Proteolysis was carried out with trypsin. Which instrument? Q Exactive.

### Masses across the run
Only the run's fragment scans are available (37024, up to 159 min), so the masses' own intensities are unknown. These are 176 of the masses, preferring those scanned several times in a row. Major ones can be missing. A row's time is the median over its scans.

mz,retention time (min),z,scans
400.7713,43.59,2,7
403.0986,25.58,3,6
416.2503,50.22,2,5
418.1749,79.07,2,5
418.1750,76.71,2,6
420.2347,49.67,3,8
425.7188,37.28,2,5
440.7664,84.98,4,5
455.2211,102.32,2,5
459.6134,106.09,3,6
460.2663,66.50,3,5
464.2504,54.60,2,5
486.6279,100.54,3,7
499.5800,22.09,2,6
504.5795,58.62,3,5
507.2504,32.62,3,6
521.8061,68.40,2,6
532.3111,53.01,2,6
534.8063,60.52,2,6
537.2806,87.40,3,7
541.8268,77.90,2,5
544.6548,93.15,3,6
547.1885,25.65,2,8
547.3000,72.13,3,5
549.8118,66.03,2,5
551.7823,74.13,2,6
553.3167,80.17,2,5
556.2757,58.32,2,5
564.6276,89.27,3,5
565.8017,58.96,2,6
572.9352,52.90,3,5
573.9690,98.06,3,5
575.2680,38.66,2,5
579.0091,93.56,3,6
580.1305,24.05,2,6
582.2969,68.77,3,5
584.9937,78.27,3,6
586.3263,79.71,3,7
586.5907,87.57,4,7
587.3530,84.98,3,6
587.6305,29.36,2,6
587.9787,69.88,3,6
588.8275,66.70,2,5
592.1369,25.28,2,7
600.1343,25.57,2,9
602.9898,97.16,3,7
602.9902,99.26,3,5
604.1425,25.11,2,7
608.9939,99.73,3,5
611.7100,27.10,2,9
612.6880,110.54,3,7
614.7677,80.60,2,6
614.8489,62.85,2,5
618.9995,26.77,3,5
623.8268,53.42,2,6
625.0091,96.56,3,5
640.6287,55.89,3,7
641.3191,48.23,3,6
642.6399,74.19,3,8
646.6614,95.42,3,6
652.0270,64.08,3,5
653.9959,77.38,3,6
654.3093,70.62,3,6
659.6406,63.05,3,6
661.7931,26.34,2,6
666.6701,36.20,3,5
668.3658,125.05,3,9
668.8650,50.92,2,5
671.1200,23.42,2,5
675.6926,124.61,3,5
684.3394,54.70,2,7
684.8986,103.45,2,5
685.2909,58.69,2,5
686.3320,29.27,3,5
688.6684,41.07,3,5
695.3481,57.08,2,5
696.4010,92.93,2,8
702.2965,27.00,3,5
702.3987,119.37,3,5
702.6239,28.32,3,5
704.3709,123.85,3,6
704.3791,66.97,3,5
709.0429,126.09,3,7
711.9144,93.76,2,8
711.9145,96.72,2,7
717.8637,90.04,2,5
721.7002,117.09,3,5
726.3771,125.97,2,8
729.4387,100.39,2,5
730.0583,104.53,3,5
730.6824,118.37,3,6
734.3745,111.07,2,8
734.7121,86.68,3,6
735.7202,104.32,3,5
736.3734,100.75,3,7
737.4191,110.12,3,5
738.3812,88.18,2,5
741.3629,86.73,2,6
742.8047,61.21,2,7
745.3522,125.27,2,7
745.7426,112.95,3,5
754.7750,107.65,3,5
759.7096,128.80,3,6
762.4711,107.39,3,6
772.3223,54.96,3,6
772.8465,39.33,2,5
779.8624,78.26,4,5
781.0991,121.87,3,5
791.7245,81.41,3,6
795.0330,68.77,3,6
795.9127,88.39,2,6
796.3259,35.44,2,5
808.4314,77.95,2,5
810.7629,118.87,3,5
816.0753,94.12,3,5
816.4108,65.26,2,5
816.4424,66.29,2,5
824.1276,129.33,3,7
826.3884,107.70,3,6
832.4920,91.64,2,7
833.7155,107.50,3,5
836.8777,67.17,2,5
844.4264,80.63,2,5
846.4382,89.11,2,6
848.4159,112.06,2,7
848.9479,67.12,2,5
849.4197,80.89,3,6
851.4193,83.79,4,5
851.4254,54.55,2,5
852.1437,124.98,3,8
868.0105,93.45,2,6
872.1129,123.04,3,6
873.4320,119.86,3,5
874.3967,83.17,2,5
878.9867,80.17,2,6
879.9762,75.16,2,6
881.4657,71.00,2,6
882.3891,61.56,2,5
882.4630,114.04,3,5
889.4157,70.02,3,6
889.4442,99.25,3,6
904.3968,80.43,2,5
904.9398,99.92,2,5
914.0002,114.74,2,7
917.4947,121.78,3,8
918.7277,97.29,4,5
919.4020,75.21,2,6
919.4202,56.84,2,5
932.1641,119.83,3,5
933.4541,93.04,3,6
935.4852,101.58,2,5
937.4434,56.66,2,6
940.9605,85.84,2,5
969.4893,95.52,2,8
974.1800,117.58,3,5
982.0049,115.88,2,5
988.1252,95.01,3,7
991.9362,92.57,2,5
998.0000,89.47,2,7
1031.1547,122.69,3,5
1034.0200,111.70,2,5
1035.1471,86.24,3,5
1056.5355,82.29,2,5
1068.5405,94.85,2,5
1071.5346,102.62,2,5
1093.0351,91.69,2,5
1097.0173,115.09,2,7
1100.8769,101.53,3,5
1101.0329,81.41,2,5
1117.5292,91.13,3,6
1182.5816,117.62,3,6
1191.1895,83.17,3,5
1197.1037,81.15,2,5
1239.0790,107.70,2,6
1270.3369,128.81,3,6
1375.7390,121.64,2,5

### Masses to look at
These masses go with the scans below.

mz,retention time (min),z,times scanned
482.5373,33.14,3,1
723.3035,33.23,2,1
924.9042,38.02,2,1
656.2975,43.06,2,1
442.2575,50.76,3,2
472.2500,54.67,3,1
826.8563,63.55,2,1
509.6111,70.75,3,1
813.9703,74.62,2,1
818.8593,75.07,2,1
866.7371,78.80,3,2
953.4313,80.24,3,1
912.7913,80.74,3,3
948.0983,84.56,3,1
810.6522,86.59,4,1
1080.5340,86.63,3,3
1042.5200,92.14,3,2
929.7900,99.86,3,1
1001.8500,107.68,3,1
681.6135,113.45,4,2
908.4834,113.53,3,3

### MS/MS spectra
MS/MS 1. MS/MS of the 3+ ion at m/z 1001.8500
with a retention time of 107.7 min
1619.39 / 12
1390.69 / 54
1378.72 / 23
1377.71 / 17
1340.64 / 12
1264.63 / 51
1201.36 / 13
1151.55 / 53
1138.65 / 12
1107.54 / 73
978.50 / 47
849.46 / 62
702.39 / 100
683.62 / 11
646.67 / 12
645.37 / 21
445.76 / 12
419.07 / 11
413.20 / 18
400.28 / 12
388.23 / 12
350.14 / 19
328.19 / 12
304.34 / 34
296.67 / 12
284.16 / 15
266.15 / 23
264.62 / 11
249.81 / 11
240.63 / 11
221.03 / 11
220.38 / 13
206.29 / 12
First choice: YGEFLYQHLIIFSPSVEEFGGSLNVR at M+2
How sure: probable
Other candidates: nothing close
Peak labels: 702.39 [y7], 1107.54 [y10], 849.46 [y8], 1390.69 [y13], 1151.55 [b9], 1264.63 [b10], 978.50 [y9], 1378.72 [b11 M+1], 266.15 [PSV-H2O internal], 645.37 [y6], 350.14 [b3], 413.20 [PSVE internal], 1377.71 [b11], 284.16 [PSV internal], 388.23 [y3]

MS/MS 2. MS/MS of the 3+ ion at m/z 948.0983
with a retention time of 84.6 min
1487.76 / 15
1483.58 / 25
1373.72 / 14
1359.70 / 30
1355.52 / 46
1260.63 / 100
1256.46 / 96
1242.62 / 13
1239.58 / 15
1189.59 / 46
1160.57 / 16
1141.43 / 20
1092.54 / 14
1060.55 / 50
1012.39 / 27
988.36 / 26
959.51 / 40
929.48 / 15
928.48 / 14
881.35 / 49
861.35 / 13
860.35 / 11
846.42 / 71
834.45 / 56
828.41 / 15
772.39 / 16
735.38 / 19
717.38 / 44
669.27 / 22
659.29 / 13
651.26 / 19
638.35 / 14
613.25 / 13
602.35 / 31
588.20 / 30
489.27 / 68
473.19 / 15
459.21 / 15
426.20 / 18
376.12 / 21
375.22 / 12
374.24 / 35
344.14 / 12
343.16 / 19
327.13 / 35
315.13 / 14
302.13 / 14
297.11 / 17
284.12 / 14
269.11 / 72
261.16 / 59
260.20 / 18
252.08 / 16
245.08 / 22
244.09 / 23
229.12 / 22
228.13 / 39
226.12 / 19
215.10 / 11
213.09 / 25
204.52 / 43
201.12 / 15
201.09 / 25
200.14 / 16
First choice: MHPESSPDMEDVQVAETIEDIDLNK
How sure: confident
Other candidates: nothing close
Peak labels: 1260.63 [y11], 1256.46 [b11], 269.11 [b2], 846.42 [y7], 489.27 [y4], 261.16 [y2], 1060.55 [y9], 881.35 [b8], 1189.59 [y10], 1355.52 [b12], 717.38 [y6], 959.51 [y8], 228.13 [VQ internal], 374.24 [y3], 602.35 [y5], 1359.70 [y12], 588.20 [PDMED internal], 1012.39 [b9], 213.09 [PD internal], 201.09 [AE internal], 1483.58 [b13], 669.27 [b6], 229.12 [DI internal], 245.08 [ED internal], 376.12 [DME internal], 1141.43 [b10], 651.26 [b6-H2O], 343.16 [DVQ internal], 735.38 [y13-H2O^2], 200.14 [VQ-CO internal], 828.41 [y7-H2O], 1487.76 [y13], 459.21 [TIED internal], 473.19 [EDID internal], 201.12 [DI-CO internal], 302.13 [AET internal], 284.12 [AET-H2O internal], 1242.62 [y11-H2O], 613.25 [PESSPD internal], 344.14 [EDV internal], 215.10 [DV internal]

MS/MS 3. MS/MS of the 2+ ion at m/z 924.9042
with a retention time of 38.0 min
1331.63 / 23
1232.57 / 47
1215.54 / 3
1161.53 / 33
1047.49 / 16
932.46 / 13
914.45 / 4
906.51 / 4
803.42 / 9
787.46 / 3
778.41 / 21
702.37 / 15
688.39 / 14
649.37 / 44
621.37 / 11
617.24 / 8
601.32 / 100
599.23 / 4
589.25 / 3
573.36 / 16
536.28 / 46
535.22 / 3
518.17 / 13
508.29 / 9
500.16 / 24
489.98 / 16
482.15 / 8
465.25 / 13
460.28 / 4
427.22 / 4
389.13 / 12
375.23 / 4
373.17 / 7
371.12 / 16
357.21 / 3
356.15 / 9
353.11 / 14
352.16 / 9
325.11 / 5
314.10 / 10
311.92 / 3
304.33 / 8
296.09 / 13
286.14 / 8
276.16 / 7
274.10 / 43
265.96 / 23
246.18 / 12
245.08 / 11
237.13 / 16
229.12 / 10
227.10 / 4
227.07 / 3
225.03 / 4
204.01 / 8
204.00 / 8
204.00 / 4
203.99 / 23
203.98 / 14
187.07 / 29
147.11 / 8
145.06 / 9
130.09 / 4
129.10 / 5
First choice: EDSGEVANDETTPEEVK
How sure: confident
Other candidates: nothing close
Peak labels: 601.32 [y5], 1232.57 [y11], 274.10 [SGE internal], 1161.53 [y10], 187.07 [GE internal], 500.16 [b5-H2O], 1331.63 [y12], 371.12 [b4-H2O], 1047.49 [y9], 702.37 [y6], 518.17 [b5], 932.46 [y8], 389.13 [b4], 246.18 [y2], 245.08 [b2], 314.10 [b3-H2O], 229.12 [EV internal], 356.15 [PEE internal], 803.42 [y7], 145.06 [SG internal], 286.14 [GEV internal], 147.11 [y1], 617.24 [b6], 373.17 [SGEV internal], 129.10 [y1-H2O], 375.23 [y3], 599.23 [b6-H2O], 914.45 [y8-H2O], 130.09 [y1-NH3], 227.10 [PE internal], 357.21 [y3-H2O], 589.25 [a6], 1215.54 [y11-NH3], 227.07 [b2-H2O]

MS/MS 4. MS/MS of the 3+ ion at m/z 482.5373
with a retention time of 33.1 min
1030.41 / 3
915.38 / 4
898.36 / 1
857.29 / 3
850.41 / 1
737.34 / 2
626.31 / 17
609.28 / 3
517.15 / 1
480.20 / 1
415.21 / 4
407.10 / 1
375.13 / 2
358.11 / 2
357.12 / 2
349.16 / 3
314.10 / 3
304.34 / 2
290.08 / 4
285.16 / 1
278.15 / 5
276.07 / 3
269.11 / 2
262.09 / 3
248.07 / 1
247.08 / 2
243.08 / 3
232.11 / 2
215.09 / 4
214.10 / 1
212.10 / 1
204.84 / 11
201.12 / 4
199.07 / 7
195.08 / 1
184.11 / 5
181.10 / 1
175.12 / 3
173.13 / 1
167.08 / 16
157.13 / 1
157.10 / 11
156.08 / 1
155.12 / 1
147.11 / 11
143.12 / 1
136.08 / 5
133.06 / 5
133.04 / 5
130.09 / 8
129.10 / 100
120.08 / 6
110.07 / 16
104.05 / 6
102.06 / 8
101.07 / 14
First choice: GVQMDC[Carbamidomethyl]EPNHMK
How sure: confident
Other candidates: nothing close
Peak labels: 129.10 [a2], 626.31 [y5], 110.07 [H immonium], 101.07 [Q immonium], 157.10 [b2], 147.11 [y1], 102.06 [E immonium], 130.09 [y1-NH3], 104.05 [M immonium], 133.04 [C(cam) immonium], 184.11 [PN-CO internal], 278.15 [y2], 290.08 [C[Carbamidomethyl]E internal], 415.21 [y3], 915.38 [y7], 1030.41 [y8], 349.16 [PNH internal], 262.09 [C[Carbamidomethyl]E-CO internal], 609.28 [y5-NH3], 276.07 [DC[Carbamidomethyl] internal], 247.08 [MD internal], 375.13 [QMD internal], 737.34 [y6-H2O], 269.11 [HM internal], 480.20 [PNHM internal], 212.10 [PN internal], 248.07 [DC[Carbamidomethyl]-CO internal], 285.16 [b3], 898.36 [y7-NH3], 407.10 [MDC[Carbamidomethyl] internal]

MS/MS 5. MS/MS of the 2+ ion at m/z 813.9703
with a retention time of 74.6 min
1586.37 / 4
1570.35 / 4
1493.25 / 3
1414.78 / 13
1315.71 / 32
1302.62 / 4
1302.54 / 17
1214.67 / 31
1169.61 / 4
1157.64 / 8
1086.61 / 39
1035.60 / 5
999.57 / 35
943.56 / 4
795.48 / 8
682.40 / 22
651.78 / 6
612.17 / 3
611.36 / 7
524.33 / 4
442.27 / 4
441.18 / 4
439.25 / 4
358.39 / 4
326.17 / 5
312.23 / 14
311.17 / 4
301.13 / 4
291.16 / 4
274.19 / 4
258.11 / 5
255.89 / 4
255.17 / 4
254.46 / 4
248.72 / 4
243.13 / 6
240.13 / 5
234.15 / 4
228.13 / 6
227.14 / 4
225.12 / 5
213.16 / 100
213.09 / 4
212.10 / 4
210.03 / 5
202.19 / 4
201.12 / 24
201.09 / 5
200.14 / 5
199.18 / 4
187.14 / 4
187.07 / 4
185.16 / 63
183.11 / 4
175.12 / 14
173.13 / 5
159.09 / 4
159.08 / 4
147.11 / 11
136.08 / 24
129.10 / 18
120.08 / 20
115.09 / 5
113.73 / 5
First choice: VLVTGASGFLASHIVR
How sure: confident
Other candidates: nothing close
Peak labels: 213.16 [b2], 185.16 [a2], 1086.61 [y10], 999.57 [y9], 1315.71 [y13], 1214.67 [y12], 201.12 [VT internal], 682.40 [y6], 120.08 [F immonium], 175.12 [y1], 312.23 [b3], 1414.78 [y14], 1157.64 [y11], 795.48 [y7], 611.36 [y5], 173.13 [VT-CO internal], 159.08 [TG internal], 524.33 [y4], 183.11 [VT-H2O internal], 274.19 [y2]

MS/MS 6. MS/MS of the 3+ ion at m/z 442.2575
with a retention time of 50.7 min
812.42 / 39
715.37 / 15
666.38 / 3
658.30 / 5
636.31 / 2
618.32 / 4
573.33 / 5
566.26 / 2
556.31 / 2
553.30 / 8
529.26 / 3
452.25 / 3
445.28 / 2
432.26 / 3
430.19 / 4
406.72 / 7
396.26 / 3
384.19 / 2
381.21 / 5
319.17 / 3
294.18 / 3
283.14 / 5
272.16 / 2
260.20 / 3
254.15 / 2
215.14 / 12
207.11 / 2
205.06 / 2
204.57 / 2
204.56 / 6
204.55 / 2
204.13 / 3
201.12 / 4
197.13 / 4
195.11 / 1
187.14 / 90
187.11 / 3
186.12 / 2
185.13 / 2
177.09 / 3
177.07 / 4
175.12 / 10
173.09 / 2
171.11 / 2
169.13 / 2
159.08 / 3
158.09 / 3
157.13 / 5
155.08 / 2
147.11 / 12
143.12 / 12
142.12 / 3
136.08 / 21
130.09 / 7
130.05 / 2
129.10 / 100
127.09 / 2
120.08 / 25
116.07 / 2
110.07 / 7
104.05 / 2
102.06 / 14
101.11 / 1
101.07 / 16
First choice: TLGIKPPGEISGR
How sure: confident
Other candidates: nothing close
Peak labels: 187.14 [a2], 812.42 [y8], 715.37 [y7], 102.06 [E immonium], 215.14 [b2], 175.12 [y1], 406.72 [y8^2], 197.13 [b2-H2O], 618.32 [y6], 432.26 [y4], 396.26 [GIKP internal], 319.17 [y3], 158.09 [y1-NH3], 272.16 [b3], 254.15 [b3-H2O], 101.11 [K immonium]
Looks chimeric with: KGEDVEITASFK (3+), giving 147.11 [y1], 186.12 [b2], 294.18 [y2], 381.21 [y3], 430.19 [b4], 452.25 [y4], 529.26 [b5], 553.30 [y5], 658.30 [b6], 666.38 [y6]

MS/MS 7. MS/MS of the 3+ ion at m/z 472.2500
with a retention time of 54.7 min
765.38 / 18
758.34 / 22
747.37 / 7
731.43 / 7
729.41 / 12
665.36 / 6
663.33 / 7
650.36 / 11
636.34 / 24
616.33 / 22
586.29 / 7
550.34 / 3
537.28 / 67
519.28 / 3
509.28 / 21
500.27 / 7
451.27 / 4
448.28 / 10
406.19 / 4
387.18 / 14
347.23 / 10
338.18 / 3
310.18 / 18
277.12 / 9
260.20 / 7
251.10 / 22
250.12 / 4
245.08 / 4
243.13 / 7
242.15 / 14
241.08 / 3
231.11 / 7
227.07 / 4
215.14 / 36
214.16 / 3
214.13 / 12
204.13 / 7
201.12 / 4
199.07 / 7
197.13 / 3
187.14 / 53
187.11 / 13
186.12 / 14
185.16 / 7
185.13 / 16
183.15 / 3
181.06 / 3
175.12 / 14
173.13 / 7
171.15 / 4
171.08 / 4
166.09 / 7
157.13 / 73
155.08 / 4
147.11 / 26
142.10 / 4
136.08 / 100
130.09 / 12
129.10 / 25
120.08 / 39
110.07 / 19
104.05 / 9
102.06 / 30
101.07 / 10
First choice: RGPPEIEGMTSLK
How sure: confident
Other candidates: nothing close
Peak labels: 537.28 [b5], 102.06 [E immonium], 147.11 [y1], 129.10 [y1-H2O], 636.34 [y6], 509.28 [a5], 765.38 [y7], 214.13 [b2], 130.09 [y1-NH3], 650.36 [b6], 347.23 [y3], 448.28 [y4], 104.05 [M immonium], 747.37 [y7-H2O], 260.20 [y2]

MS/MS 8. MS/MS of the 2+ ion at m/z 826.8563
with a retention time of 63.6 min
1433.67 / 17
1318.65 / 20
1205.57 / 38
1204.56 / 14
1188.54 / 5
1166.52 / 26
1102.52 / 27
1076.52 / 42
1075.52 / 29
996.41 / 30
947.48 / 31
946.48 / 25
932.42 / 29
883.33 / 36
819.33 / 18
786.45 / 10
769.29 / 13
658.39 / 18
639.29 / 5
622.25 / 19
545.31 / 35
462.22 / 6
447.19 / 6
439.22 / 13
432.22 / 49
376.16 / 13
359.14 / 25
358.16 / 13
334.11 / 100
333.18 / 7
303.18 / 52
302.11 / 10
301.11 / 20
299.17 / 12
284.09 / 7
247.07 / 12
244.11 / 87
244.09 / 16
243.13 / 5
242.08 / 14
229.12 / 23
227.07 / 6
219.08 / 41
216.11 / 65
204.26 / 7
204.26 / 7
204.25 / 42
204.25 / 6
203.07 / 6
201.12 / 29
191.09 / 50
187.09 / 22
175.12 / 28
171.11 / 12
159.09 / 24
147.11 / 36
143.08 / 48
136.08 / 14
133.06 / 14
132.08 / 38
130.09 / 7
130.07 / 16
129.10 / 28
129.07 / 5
First choice: GWDQGLLNM[Oxidation]C[Carbamidomethyl]EGEK
How sure: confident
Other candidates: nothing close
Peak labels: 244.11 [b2], 216.11 [a2], 147.11 [y1], 883.33 [y7], 996.41 [y8], 932.42 [y8-CH4SO], 129.10 [y1-H2O], 1102.52 [y10-CH4SO], 1166.52 [y10], 359.14 [b3], 159.09 [W immonium], 301.11 [DQG internal], 622.25 [y5], 819.33 [y7-CH4SO], 769.29 [y6], 299.17 [QGL internal], 333.18 [y3], 130.09 [y1-NH3], 462.22 [y4], 639.29 [b6-H2O]
Looks chimeric with: SMDLEEC[Carbamidomethyl]QIIEQR (2+), giving 175.12 [y1], 219.08 [b2], 303.18 [y2], 334.11 [b3], 432.22 [y3], 447.19 [b4], 545.31 [y4], 658.39 [y5], 786.45 [y6], 946.48 [y7], 1075.52 [y8], 1204.56 [y9]

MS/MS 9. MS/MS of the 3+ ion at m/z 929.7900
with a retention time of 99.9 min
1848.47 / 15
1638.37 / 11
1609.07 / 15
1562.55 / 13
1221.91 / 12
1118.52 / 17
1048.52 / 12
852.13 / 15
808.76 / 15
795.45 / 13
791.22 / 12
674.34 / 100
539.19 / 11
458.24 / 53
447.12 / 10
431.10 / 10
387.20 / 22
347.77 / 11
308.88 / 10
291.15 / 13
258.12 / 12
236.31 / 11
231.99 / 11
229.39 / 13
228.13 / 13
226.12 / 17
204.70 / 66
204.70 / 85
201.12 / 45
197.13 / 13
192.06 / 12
First choice: SIWAFGPDNSGPNILVDDTLPSEVDK at M+1
How sure: possible
Other candidates: nothing close
Peak labels: 674.34 [y6], 458.24 [b4], 201.12 [b2], 387.20 [b3], 1118.52 [y10]

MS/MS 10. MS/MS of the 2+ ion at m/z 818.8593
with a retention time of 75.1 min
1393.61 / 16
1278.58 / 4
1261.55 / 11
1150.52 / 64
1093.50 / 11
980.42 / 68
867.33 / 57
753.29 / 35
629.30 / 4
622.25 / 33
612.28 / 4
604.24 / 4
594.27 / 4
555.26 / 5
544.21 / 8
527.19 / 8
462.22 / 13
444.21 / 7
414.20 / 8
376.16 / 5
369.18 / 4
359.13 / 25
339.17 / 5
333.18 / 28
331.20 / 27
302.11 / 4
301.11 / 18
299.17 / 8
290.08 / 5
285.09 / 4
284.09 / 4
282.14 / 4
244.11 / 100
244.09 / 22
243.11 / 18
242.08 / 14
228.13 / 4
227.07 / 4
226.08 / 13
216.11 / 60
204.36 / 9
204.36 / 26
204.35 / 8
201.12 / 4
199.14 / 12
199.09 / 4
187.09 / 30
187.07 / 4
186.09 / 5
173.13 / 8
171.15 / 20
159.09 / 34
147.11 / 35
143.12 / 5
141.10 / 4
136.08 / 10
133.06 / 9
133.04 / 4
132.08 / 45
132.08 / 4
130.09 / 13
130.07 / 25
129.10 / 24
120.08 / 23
Against scan 8, this peptide measures about 15.99 Da lighter. The peaks in common include scan 8's b2, b3, y1, y3, y4 and y5. Moved by the same mass: scan 8's y6 to 753.29, y7 to 867.33, y8 to 980.42, y10 to 1150.52.
First choice: GWDQGLLNMC[Carbamidomethyl]EGEK
How sure: confident
Other candidates: nothing close
Peak labels: 244.11 [b2], 980.42 [y8], 1150.52 [y10], 216.11 [a2], 867.33 [y7], 147.11 [y1], 753.29 [y6], 159.09 [W immonium], 622.25 [y5], 333.18 [y3], 359.13 [b3], 129.10 [y1-H2O], 244.09 [DQ internal], 301.11 [DQG internal], 1393.61 [y12], 462.22 [y4], 130.09 [y1-NH3], 1093.50 [y9], 1261.55 [y11-NH3], 414.20 [DQGL internal], 527.19 [b5-NH3], 299.17 [QGL internal], 544.21 [b5], 444.21 [y4-H2O], 290.08 [C[Carbamidomethyl]E internal], 186.09 [QG internal], 228.13 [LN internal], 133.04 [C(cam) immonium], 1278.58 [y11], 302.11 [WD internal], 187.07 [EG internal], 604.24 [y5-H2O]

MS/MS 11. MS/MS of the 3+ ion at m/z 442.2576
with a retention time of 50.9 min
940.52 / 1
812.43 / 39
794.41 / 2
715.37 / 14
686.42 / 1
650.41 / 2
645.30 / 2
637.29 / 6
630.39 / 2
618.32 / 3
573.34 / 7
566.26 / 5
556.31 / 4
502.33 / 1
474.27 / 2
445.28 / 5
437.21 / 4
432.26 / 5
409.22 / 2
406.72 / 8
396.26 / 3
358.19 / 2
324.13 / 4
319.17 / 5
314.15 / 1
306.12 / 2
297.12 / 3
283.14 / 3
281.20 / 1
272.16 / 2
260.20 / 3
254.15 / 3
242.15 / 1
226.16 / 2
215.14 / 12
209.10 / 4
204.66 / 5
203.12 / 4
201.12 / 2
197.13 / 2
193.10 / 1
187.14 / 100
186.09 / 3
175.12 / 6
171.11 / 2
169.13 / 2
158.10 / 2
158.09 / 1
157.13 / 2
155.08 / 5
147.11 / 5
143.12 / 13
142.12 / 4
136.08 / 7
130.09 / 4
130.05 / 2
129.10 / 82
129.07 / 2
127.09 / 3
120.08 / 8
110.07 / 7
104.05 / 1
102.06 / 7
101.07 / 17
Same precursor as scan 6 and at about the same time. Recurring here: scan 6's b3, y1, y3, y4, y6, y7, y8 and y8^2.
First choice: TLGIKPPGEISGR
How sure: confident
Other candidates: nothing close
Peak labels: 187.14 [a2], 812.43 [y8], 715.37 [y7], 143.12 [LG-CO internal], 215.14 [b2], 406.72 [y8^2], 102.06 [E immonium], 175.12 [y1], 432.26 [y4], 319.17 [y3], 155.08 [PG internal], 618.32 [y6], 254.15 [b3-H2O], 396.26 [GIKP internal], 127.09 [PG-CO internal], 171.11 [LG internal], 197.13 [b2-H2O], 201.12 [IS internal], 794.41 [y8-H2O], 226.16 [KP internal], 272.16 [b3], 358.19 [y7^2], 940.52 [y9], 158.09 [y1-NH3]

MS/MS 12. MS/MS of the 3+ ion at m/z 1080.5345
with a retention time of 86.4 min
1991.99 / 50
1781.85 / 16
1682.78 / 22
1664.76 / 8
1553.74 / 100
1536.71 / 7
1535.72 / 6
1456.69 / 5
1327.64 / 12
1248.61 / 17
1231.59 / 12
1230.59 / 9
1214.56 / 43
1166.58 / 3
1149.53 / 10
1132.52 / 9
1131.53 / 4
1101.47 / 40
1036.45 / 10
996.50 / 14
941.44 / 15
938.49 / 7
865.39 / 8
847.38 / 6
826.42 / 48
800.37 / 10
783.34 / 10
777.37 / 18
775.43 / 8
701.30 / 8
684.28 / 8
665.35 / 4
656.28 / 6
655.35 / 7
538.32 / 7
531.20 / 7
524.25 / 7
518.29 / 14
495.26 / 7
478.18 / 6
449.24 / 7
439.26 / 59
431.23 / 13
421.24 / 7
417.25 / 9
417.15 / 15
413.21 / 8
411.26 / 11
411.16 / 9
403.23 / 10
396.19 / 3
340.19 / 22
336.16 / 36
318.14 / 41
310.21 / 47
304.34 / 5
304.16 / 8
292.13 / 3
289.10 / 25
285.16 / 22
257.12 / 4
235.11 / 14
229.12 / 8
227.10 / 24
First choice: YATIC[Carbamidomethyl]QQNGLVPIVEPEILC[Carbamidomethyl]DGNHTLER
How sure: confident
Other candidates: nothing close
Peak labels: 1553.74 [y13], 439.26 [PIVE internal], 1991.99 [y17], 826.42 [y7], 310.21 [LVP internal], 1214.56 [y10], 318.14 [b3-H2O], 1101.47 [y9], 336.16 [b3], 289.10 [C[Carbamidomethyl]Q internal], 227.10 [EP internal], 1682.78 [y14], 285.16 [NGL internal], 340.19 [PEI internal], 777.37 [y13^2], 1248.61 [b11], 1781.85 [y15], 417.15 [C[Carbamidomethyl]QQ internal], 941.44 [y8], 996.50 [y17^2], 235.11 [b2], 518.29 [y4], 431.23 [b4-H2O], 1231.59 [b11-NH3], 1327.64 [y11], 1036.45 [b9], 1149.53 [b10], 1230.59 [b11-H2O], 1132.52 [b10-NH3], 417.25 [y3], 229.12 [VE internal], 304.16 [y2], 413.21 [QNGL internal], 1664.76 [y14-H2O], 865.39 [b7], 655.35 [y5], 449.24 [b4], 531.20 [C[Carbamidomethyl]QQN internal], 1536.71 [y13-NH3], 421.24 [a4], 1535.72 [y13-H2O], 847.38 [b7-H2O], 1456.69 [y12], 1131.53 [b10-H2O], 257.12 [QQ internal], 665.35 [PIVEPE internal]

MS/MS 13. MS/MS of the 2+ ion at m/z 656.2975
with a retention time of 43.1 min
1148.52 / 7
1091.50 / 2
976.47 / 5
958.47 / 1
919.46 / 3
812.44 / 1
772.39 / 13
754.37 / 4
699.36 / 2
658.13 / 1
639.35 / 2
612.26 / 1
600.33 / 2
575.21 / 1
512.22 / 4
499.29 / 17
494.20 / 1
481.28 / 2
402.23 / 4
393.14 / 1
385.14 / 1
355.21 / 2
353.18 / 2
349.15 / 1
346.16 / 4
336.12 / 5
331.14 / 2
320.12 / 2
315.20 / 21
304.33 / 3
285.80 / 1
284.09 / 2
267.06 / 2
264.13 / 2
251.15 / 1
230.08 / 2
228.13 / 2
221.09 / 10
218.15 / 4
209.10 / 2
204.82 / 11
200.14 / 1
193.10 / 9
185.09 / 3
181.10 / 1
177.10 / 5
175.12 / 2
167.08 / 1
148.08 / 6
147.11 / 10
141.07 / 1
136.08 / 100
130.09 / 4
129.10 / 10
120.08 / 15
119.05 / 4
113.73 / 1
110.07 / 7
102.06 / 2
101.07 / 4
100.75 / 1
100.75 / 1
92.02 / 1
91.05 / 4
First choice: YGDGFDGTPSPAK
How sure: confident
Other candidates: nothing close
Peak labels: 136.08 [Y immonium], 315.20 [y3], 499.29 [y5], 120.08 [F immonium], 772.39 [y8], 221.09 [b2], 147.11 [y1], 129.10 [y1-H2O], 193.10 [a2], 1148.52 [y12], 976.47 [y10], 336.12 [b3], 130.09 [y1-NH3], 218.15 [y2], 402.23 [y4], 754.37 [y8-H2O], 185.09 [PS internal], 919.46 [y9], 320.12 [DGF internal], 230.08 [GDG internal], 639.35 [y7-H2O], 353.18 [PSPA internal], 1091.50 [y11], 481.28 [y5-H2O], 600.33 [y6], 200.14 [y2-H2O], 393.14 [b4], 958.47 [y10-H2O], 167.08 [PS-H2O internal]

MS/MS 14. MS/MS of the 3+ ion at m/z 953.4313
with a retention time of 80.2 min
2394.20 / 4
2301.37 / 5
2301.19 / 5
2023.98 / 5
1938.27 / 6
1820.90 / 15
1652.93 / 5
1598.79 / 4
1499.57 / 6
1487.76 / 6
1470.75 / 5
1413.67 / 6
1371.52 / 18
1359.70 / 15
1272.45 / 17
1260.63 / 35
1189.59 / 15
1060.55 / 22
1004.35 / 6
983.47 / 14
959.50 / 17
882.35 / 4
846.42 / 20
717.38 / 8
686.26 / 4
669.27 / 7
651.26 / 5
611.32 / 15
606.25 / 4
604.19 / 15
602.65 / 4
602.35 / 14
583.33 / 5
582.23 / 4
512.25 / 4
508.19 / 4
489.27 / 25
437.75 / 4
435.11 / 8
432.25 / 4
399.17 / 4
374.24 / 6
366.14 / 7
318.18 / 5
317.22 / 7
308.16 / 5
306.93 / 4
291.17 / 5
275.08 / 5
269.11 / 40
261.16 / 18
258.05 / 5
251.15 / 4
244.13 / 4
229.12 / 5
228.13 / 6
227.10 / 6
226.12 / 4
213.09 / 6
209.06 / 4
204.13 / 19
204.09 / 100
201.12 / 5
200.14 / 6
Compared with scan 2, this peptide measures about 16.00 Da heavier. The peaks in common include that scan's y6, y7, y8, y9, y10, y11, y12 and y13. Shifted by that mass: that scan's b11 to 1272.45, b12 to 1371.52, b13 to 1499.57.
First choice: MHPESSPDM[Oxidation]EDVQVAETIEDIDLNK
How sure: probable
Other candidates: MHPESSP[Oxidation]DMEDVQVAETIEDIDLNK - unlikely
The fragments leave the site open.
Peak labels, taking the likeliest candidate: 269.11 [b2], 1260.63 [y11], 489.27 [y4], 1060.55 [y9], 846.42 [y7], 1371.52 [b12], 261.16 [y2], 1272.45 [b11], 959.50 [y8], 1359.70 [y12], 1189.59 [y10], 604.19 [PDM[Oxidation]ED internal], 602.35 [y5], 717.38 [y6], 669.27 [b6], 213.09 [PD internal], 228.13 [VQ internal], 200.14 [VQ-CO internal], 374.24 [y3], 1487.76 [y13], 1499.57 [b13], 227.10 [PE internal], 651.26 [b6-H2O], 201.12 [DI-CO internal], 229.12 [DI internal], 244.13 [y2-NH3], 582.23 [b5], 686.26 [b12^2]

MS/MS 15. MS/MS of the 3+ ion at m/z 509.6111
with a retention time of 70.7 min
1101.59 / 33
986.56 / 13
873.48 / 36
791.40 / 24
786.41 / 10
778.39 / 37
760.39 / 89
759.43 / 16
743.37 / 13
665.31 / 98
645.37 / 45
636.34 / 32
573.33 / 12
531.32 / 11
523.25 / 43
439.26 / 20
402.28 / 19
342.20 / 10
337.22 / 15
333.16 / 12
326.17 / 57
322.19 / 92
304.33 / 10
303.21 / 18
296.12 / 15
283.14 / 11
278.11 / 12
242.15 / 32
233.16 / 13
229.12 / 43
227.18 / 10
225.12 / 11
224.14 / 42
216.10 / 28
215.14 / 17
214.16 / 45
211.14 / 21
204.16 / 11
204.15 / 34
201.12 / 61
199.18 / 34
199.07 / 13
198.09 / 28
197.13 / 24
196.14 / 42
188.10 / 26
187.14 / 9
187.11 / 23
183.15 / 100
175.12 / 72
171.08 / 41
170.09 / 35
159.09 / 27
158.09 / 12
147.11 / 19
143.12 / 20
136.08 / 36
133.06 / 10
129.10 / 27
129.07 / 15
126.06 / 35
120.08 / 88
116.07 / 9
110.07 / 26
First choice: QSPIDLIDNEVKR
How sure: confident
Other candidates: nothing close
Peak labels: 760.39 [y6], 175.12 [y1], 326.17 [PID internal], 645.37 [y5], 523.25 [b5-H2O], 873.48 [y7], 1101.59 [y9], 636.34 [b6-H2O], 198.09 [b2-H2O], 216.10 [b2], 188.10 [a2], 439.26 [PIDL internal], 402.28 [y3], 303.21 [y2], 296.12 [b3-NH3], 199.07 [b2-NH3], 743.37 [y6-NH3], 986.56 [y8], 158.09 [y1-NH3], 531.32 [y4], 342.20 [IDL internal]

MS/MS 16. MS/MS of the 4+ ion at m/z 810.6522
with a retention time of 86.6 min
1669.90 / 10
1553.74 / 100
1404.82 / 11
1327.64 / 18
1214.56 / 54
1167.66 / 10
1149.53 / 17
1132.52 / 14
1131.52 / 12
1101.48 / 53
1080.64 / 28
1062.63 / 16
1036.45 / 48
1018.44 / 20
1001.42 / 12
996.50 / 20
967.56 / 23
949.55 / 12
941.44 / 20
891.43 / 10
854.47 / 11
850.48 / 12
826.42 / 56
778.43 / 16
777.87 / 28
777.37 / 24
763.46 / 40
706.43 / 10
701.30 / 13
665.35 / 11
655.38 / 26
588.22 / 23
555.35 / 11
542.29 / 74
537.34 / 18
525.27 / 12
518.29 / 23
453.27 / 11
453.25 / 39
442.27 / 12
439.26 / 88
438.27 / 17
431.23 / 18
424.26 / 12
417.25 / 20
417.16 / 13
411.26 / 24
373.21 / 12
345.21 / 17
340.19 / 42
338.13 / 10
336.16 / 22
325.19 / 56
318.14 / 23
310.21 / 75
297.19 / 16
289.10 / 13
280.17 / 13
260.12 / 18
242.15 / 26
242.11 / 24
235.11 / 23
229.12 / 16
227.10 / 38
The same neutral mass as scan 12, in a different charge state and at about the same time. Recurring here: scan 12's y7, y8, y9, y10, y11, y13, y13^2 and y17^2.
First choice: YATIC[Carbamidomethyl]QQNGLVPIVEPEILC[Carbamidomethyl]DGNHTLER
How sure: confident
Other candidates: nothing close
Peak labels: 1553.74 [y13], 439.26 [PIVE internal], 310.21 [LVP internal], 826.42 [y7], 1214.56 [y10], 1101.48 [y9], 1036.45 [b9], 340.19 [PEI internal], 777.87 [y13^2 M+1], 777.37 [y13^2], 235.11 [b2], 518.29 [y4], 318.14 [b3-H2O], 336.16 [b3], 996.50 [y17^2], 1018.44 [b9-H2O], 941.44 [y8], 417.25 [y3], 431.23 [b4-H2O], 1327.64 [y11], 1149.53 [b10], 1132.52 [b10-NH3], 417.16 [C[Carbamidomethyl]QQ internal], 1131.52 [b10-H2O], 665.35 [PIVEPE internal], 453.27 [PEIL internal], 891.43 [y15^2]

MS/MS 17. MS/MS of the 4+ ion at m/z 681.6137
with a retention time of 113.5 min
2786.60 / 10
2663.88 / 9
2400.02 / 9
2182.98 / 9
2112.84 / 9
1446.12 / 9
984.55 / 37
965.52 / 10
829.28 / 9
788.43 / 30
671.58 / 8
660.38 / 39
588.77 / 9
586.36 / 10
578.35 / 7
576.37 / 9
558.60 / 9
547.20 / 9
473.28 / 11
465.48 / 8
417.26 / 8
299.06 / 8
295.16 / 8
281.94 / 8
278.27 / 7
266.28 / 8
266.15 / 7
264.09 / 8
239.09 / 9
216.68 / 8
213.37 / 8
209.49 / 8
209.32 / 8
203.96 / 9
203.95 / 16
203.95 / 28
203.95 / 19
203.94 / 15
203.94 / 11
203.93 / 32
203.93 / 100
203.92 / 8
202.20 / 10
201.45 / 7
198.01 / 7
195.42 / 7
First choice: GHAAPILYAAWAEAGLFPVSDLANLR
How sure: possible
Other candidates: nothing close
Peak labels: 660.38 [b7], 984.55 [y9], 788.43 [y7], 473.28 [y4], 965.52 [b10], 586.36 [y5]

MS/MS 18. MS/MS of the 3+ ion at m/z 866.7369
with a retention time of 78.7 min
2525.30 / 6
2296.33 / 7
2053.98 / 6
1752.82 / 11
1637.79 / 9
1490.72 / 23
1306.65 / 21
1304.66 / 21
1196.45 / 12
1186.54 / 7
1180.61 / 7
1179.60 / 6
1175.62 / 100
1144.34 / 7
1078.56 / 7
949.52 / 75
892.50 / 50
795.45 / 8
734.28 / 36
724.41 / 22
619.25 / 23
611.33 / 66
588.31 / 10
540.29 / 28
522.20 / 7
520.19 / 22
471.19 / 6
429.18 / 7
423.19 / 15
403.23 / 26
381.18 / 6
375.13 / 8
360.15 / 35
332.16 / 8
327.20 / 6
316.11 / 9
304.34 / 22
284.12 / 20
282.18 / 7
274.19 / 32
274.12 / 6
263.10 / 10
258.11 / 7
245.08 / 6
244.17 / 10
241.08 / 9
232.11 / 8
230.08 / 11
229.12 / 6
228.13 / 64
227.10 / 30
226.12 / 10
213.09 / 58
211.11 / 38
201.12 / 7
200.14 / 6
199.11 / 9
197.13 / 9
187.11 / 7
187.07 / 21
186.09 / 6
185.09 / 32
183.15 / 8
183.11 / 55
First choice: LNPDFC[Carbamidomethyl]VDFGEEPEGPALAHEVR
How sure: confident
Other candidates: nothing close
Peak labels: 1175.62 [y11], 949.52 [y9], 611.33 [y5], 228.13 [b2], 213.09 [PD internal], 892.50 [y8], 211.11 [b2-NH3], 734.28 [PDFC[Carbamidomethyl]VD internal], 360.15 [PDF internal], 185.09 [PD-CO internal], 274.19 [y2], 227.10 [EP internal], 540.29 [y4], 403.23 [y3], 1490.72 [y14], 619.25 [PDFC[Carbamidomethyl]V internal], 520.19 [PDFC[Carbamidomethyl] internal], 724.41 [y6], 1304.66 [y12], 187.07 [GE internal], 284.12 [PEG internal], 423.19 [b4-NH3], 1752.82 [y16], 263.10 [DF internal], 226.12 [GPA internal], 588.31 [y11^2], 316.11 [GEE internal], 199.11 [EP-CO internal], 1637.79 [y15], 795.45 [y7], 375.13 [C[Carbamidomethyl]VD internal], 1078.56 [y10], 522.20 [DFC[Carbamidomethyl]V internal], 282.18 [PAL internal], 201.12 [EV-CO internal], 229.12 [EV internal], 200.14 [a2], 381.18 [PEGP internal]

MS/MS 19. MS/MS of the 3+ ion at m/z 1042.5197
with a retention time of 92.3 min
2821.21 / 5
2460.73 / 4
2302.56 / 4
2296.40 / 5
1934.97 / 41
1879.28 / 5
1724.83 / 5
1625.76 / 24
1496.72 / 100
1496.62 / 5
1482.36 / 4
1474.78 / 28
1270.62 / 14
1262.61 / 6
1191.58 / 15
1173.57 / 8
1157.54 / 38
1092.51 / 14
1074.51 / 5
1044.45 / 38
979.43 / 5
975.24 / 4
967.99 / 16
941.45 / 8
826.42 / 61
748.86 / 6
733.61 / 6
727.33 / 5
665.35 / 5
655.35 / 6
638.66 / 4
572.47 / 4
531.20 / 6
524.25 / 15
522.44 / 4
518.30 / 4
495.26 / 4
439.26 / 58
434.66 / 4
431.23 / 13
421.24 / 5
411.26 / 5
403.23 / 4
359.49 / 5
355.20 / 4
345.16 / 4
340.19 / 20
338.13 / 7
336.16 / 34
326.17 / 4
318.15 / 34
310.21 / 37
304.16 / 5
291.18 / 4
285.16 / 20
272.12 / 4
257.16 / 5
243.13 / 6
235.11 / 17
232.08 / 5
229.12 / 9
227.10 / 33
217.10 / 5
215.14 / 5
Relative to scan 16, this peptide measures about 114.04 Da lighter. Shared peaks include that scan's b2, b3, y4, y7 and y8.
First choice: YATICQQNGLVPIVEPEILCDGNHTLER
How sure: confident
Other candidates: nothing close
Peak labels: 1496.72 [y13], 826.42 [y7], 439.26 [PIVE internal], 1934.97 [y17], 1157.54 [y10], 1044.45 [y9], 310.21 [LVP internal], 336.16 [b3], 318.15 [b3-H2O], 227.10 [EP internal], 1625.76 [y14], 285.16 [NGL internal], 340.19 [PEI internal], 235.11 [b2], 967.99 [y17^2], 1191.58 [b11], 1270.62 [y11], 1092.51 [b10], 431.23 [b4-H2O], 229.12 [VE internal], 1173.57 [b11-H2O], 941.45 [y8], 748.86 [y13^2], 243.13 [EI internal], 655.35 [y5], 979.43 [b9], 1074.51 [b10-H2O], 1724.83 [y15], 304.16 [y2], 665.35 [PIVEPE internal], 217.10 [IC internal], 232.08 [CQ internal], 215.14 [TI internal], 345.16 [ICQ internal], 326.17 [VEP internal], 518.30 [y4]

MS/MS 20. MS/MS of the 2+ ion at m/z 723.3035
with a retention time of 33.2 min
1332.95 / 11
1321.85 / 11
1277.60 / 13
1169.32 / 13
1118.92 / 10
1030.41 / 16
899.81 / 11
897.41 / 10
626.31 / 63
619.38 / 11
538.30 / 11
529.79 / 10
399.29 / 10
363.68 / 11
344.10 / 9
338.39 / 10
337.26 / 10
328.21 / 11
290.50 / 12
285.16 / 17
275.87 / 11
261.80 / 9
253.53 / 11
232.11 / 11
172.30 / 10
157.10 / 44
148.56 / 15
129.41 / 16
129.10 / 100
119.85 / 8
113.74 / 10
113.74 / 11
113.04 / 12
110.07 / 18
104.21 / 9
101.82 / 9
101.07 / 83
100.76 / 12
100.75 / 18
The same neutral mass as scan 4, at another charge and at about the same time. The peaks in common include scan 4's b2, b3, y5 and y8.
First choice: GVQMDC[Carbamidomethyl]EPNHMK
How sure: probable
Other candidates: nothing close
Peak labels: 129.10 [a2], 101.07 [Q immonium], 626.31 [y5], 157.10 [b2], 110.07 [H immonium], 285.16 [b3], 1030.41 [y8]

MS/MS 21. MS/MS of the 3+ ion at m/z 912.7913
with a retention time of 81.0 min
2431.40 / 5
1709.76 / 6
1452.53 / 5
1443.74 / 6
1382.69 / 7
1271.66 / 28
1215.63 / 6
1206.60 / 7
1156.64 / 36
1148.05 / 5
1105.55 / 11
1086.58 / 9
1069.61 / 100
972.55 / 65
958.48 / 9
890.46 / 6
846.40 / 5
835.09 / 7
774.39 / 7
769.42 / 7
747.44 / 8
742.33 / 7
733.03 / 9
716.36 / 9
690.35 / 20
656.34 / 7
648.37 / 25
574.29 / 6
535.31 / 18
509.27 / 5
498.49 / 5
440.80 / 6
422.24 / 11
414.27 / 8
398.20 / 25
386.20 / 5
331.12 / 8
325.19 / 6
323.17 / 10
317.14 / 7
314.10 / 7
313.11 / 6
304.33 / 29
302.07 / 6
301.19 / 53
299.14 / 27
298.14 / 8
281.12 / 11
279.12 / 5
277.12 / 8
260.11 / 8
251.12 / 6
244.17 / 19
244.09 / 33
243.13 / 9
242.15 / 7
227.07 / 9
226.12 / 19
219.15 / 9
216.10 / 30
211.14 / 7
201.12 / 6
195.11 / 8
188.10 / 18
First choice: NTTVGKDELFTMQDSPPQVSFIGPK
How sure: confident
Other candidates: nothing close
Peak labels: 1069.61 [y10], 972.55 [y9], 301.19 [y3], 1156.64 [y11], 244.09 [QD internal], 216.10 [b2], 1271.66 [y12], 299.14 [b3-H2O], 648.37 [y6], 398.20 [b4-H2O], 226.12 [PQ internal], 244.17 [y2], 535.31 [y10^2], 188.10 [a2], 422.24 [PPQV internal], 1105.55 [b10], 323.17 [PPQ internal], 243.13 [EL internal], 716.36 [b7], 958.48 [b9], 414.27 [y4], 331.12 [QDS internal], 747.44 [y7], 260.11 [MQ internal], 195.11 [PP internal], 656.34 [PPQVSF internal], 1206.60 [b11], 1382.69 [y13-NH3], 317.14 [b3], 313.11 [QDS-H2O internal], 201.12 [TV internal], 325.19 [PQV internal], 509.27 [PPQVS internal]

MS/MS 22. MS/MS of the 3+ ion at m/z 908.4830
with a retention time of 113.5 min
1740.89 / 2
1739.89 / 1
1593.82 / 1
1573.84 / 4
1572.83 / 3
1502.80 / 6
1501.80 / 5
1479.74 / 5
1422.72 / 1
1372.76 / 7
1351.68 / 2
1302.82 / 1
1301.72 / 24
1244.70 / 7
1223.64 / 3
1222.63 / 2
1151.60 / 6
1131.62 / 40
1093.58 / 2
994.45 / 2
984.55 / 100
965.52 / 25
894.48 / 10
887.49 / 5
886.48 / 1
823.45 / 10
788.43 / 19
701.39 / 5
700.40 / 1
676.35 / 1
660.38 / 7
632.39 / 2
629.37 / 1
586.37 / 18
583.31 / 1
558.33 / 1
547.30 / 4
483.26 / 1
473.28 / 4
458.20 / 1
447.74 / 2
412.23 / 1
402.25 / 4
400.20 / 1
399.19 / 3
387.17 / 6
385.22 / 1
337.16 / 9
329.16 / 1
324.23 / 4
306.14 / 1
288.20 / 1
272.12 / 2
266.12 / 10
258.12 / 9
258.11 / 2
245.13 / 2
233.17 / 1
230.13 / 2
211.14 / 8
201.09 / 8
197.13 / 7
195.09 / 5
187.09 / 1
First choice: GHAAPILYAAWAEAGLFPVSDLANLR
How sure: confident
Other candidates: nothing close
Peak labels: 984.55 [y9], 1131.62 [y10], 965.52 [b10], 1301.72 [y12], 788.43 [y7], 586.37 [y5], 823.45 [b8], 266.12 [b3], 894.48 [b9], 337.16 [b4], 258.12 [AW internal], 211.14 [PI internal], 201.09 [AE internal], 1244.70 [y11], 660.38 [b7], 1372.76 [y13], 197.13 [PV internal], 1151.60 [b11], 387.17 [WAE internal], 1502.80 [y14 M+1], 887.49 [y8], 1501.80 [y14], 1479.74 [b15], 195.09 [b2], 701.39 [y6], 402.25 [y3], 547.30 [b6], 324.23 [PIL internal], 1573.84 [y15 M+1], 473.28 [y4], 399.19 [PVSD internal], 1572.83 [y15], 245.13 [FP internal], 1351.68 [b13], 1222.63 [b12], 447.74 [b9^2], 272.12 [AEA internal], 1740.89 [b17 M+1], 230.13 [AW-CO internal], 632.39 [a7], 258.11 [EAG internal], 306.14 [YAA internal], 629.37 [PILYAA internal], 458.20 [AWAE internal], 583.31 [PVSDLA internal], 288.20 [y2], 676.35 [b13^2], 412.23 [b8^2], 329.16 [AAW internal], 558.33 [PILYA internal], 483.26 [b10^2], 400.20 [AAWA internal], 1422.72 [b14], 1739.89 [b17], 385.22 [y3-NH3]

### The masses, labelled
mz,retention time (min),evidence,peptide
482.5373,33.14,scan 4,GVQMDC[Carbamidomethyl]EPNHMK
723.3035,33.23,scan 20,GVQMDC[Carbamidomethyl]EPNHMK
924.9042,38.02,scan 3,EDSGEVANDETTPEEVK
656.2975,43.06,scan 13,YGDGFDGTPSPAK
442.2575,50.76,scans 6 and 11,TLGIKPPGEISGR
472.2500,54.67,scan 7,RGPPEIEGMTSLK
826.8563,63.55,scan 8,GWDQGLLNM[Oxidation]C[Carbamidomethyl]EGEK
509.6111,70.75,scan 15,QSPIDLIDNEVKR
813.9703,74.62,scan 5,VLVTGASGFLASHIVR
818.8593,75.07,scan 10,GWDQGLLNMC[Carbamidomethyl]EGEK
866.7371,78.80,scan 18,LNPDFC[Carbamidomethyl]VDFGEEPEGPALAHEVR
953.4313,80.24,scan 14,MHPESSPDM[Oxidation]EDVQVAETIEDIDLNK (site uncertain)
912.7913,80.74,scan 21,NTTVGKDELFTMQDSPPQVSFIGPK
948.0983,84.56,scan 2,MHPESSPDMEDVQVAETIEDIDLNK
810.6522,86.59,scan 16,YATIC[Carbamidomethyl]QQNGLVPIVEPEILC[Carbamidomethyl]DGNHTLER
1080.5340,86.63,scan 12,YATIC[Carbamidomethyl]QQNGLVPIVEPEILC[Carbamidomethyl]DGNHTLER
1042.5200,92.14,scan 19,YATICQQNGLVPIVEPEILCDGNHTLER
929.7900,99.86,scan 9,SIWAFGPDNSGPNILVDDTLPSEVDK at M+1 (uncertain)
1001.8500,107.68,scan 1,YGEFLYQHLIIFSPSVEEFGGSLNVR at M+2
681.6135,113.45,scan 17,GHAAPILYAAWAEAGLFPVSDLANLR (uncertain)
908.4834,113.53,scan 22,GHAAPILYAAWAEAGLFPVSDLANLR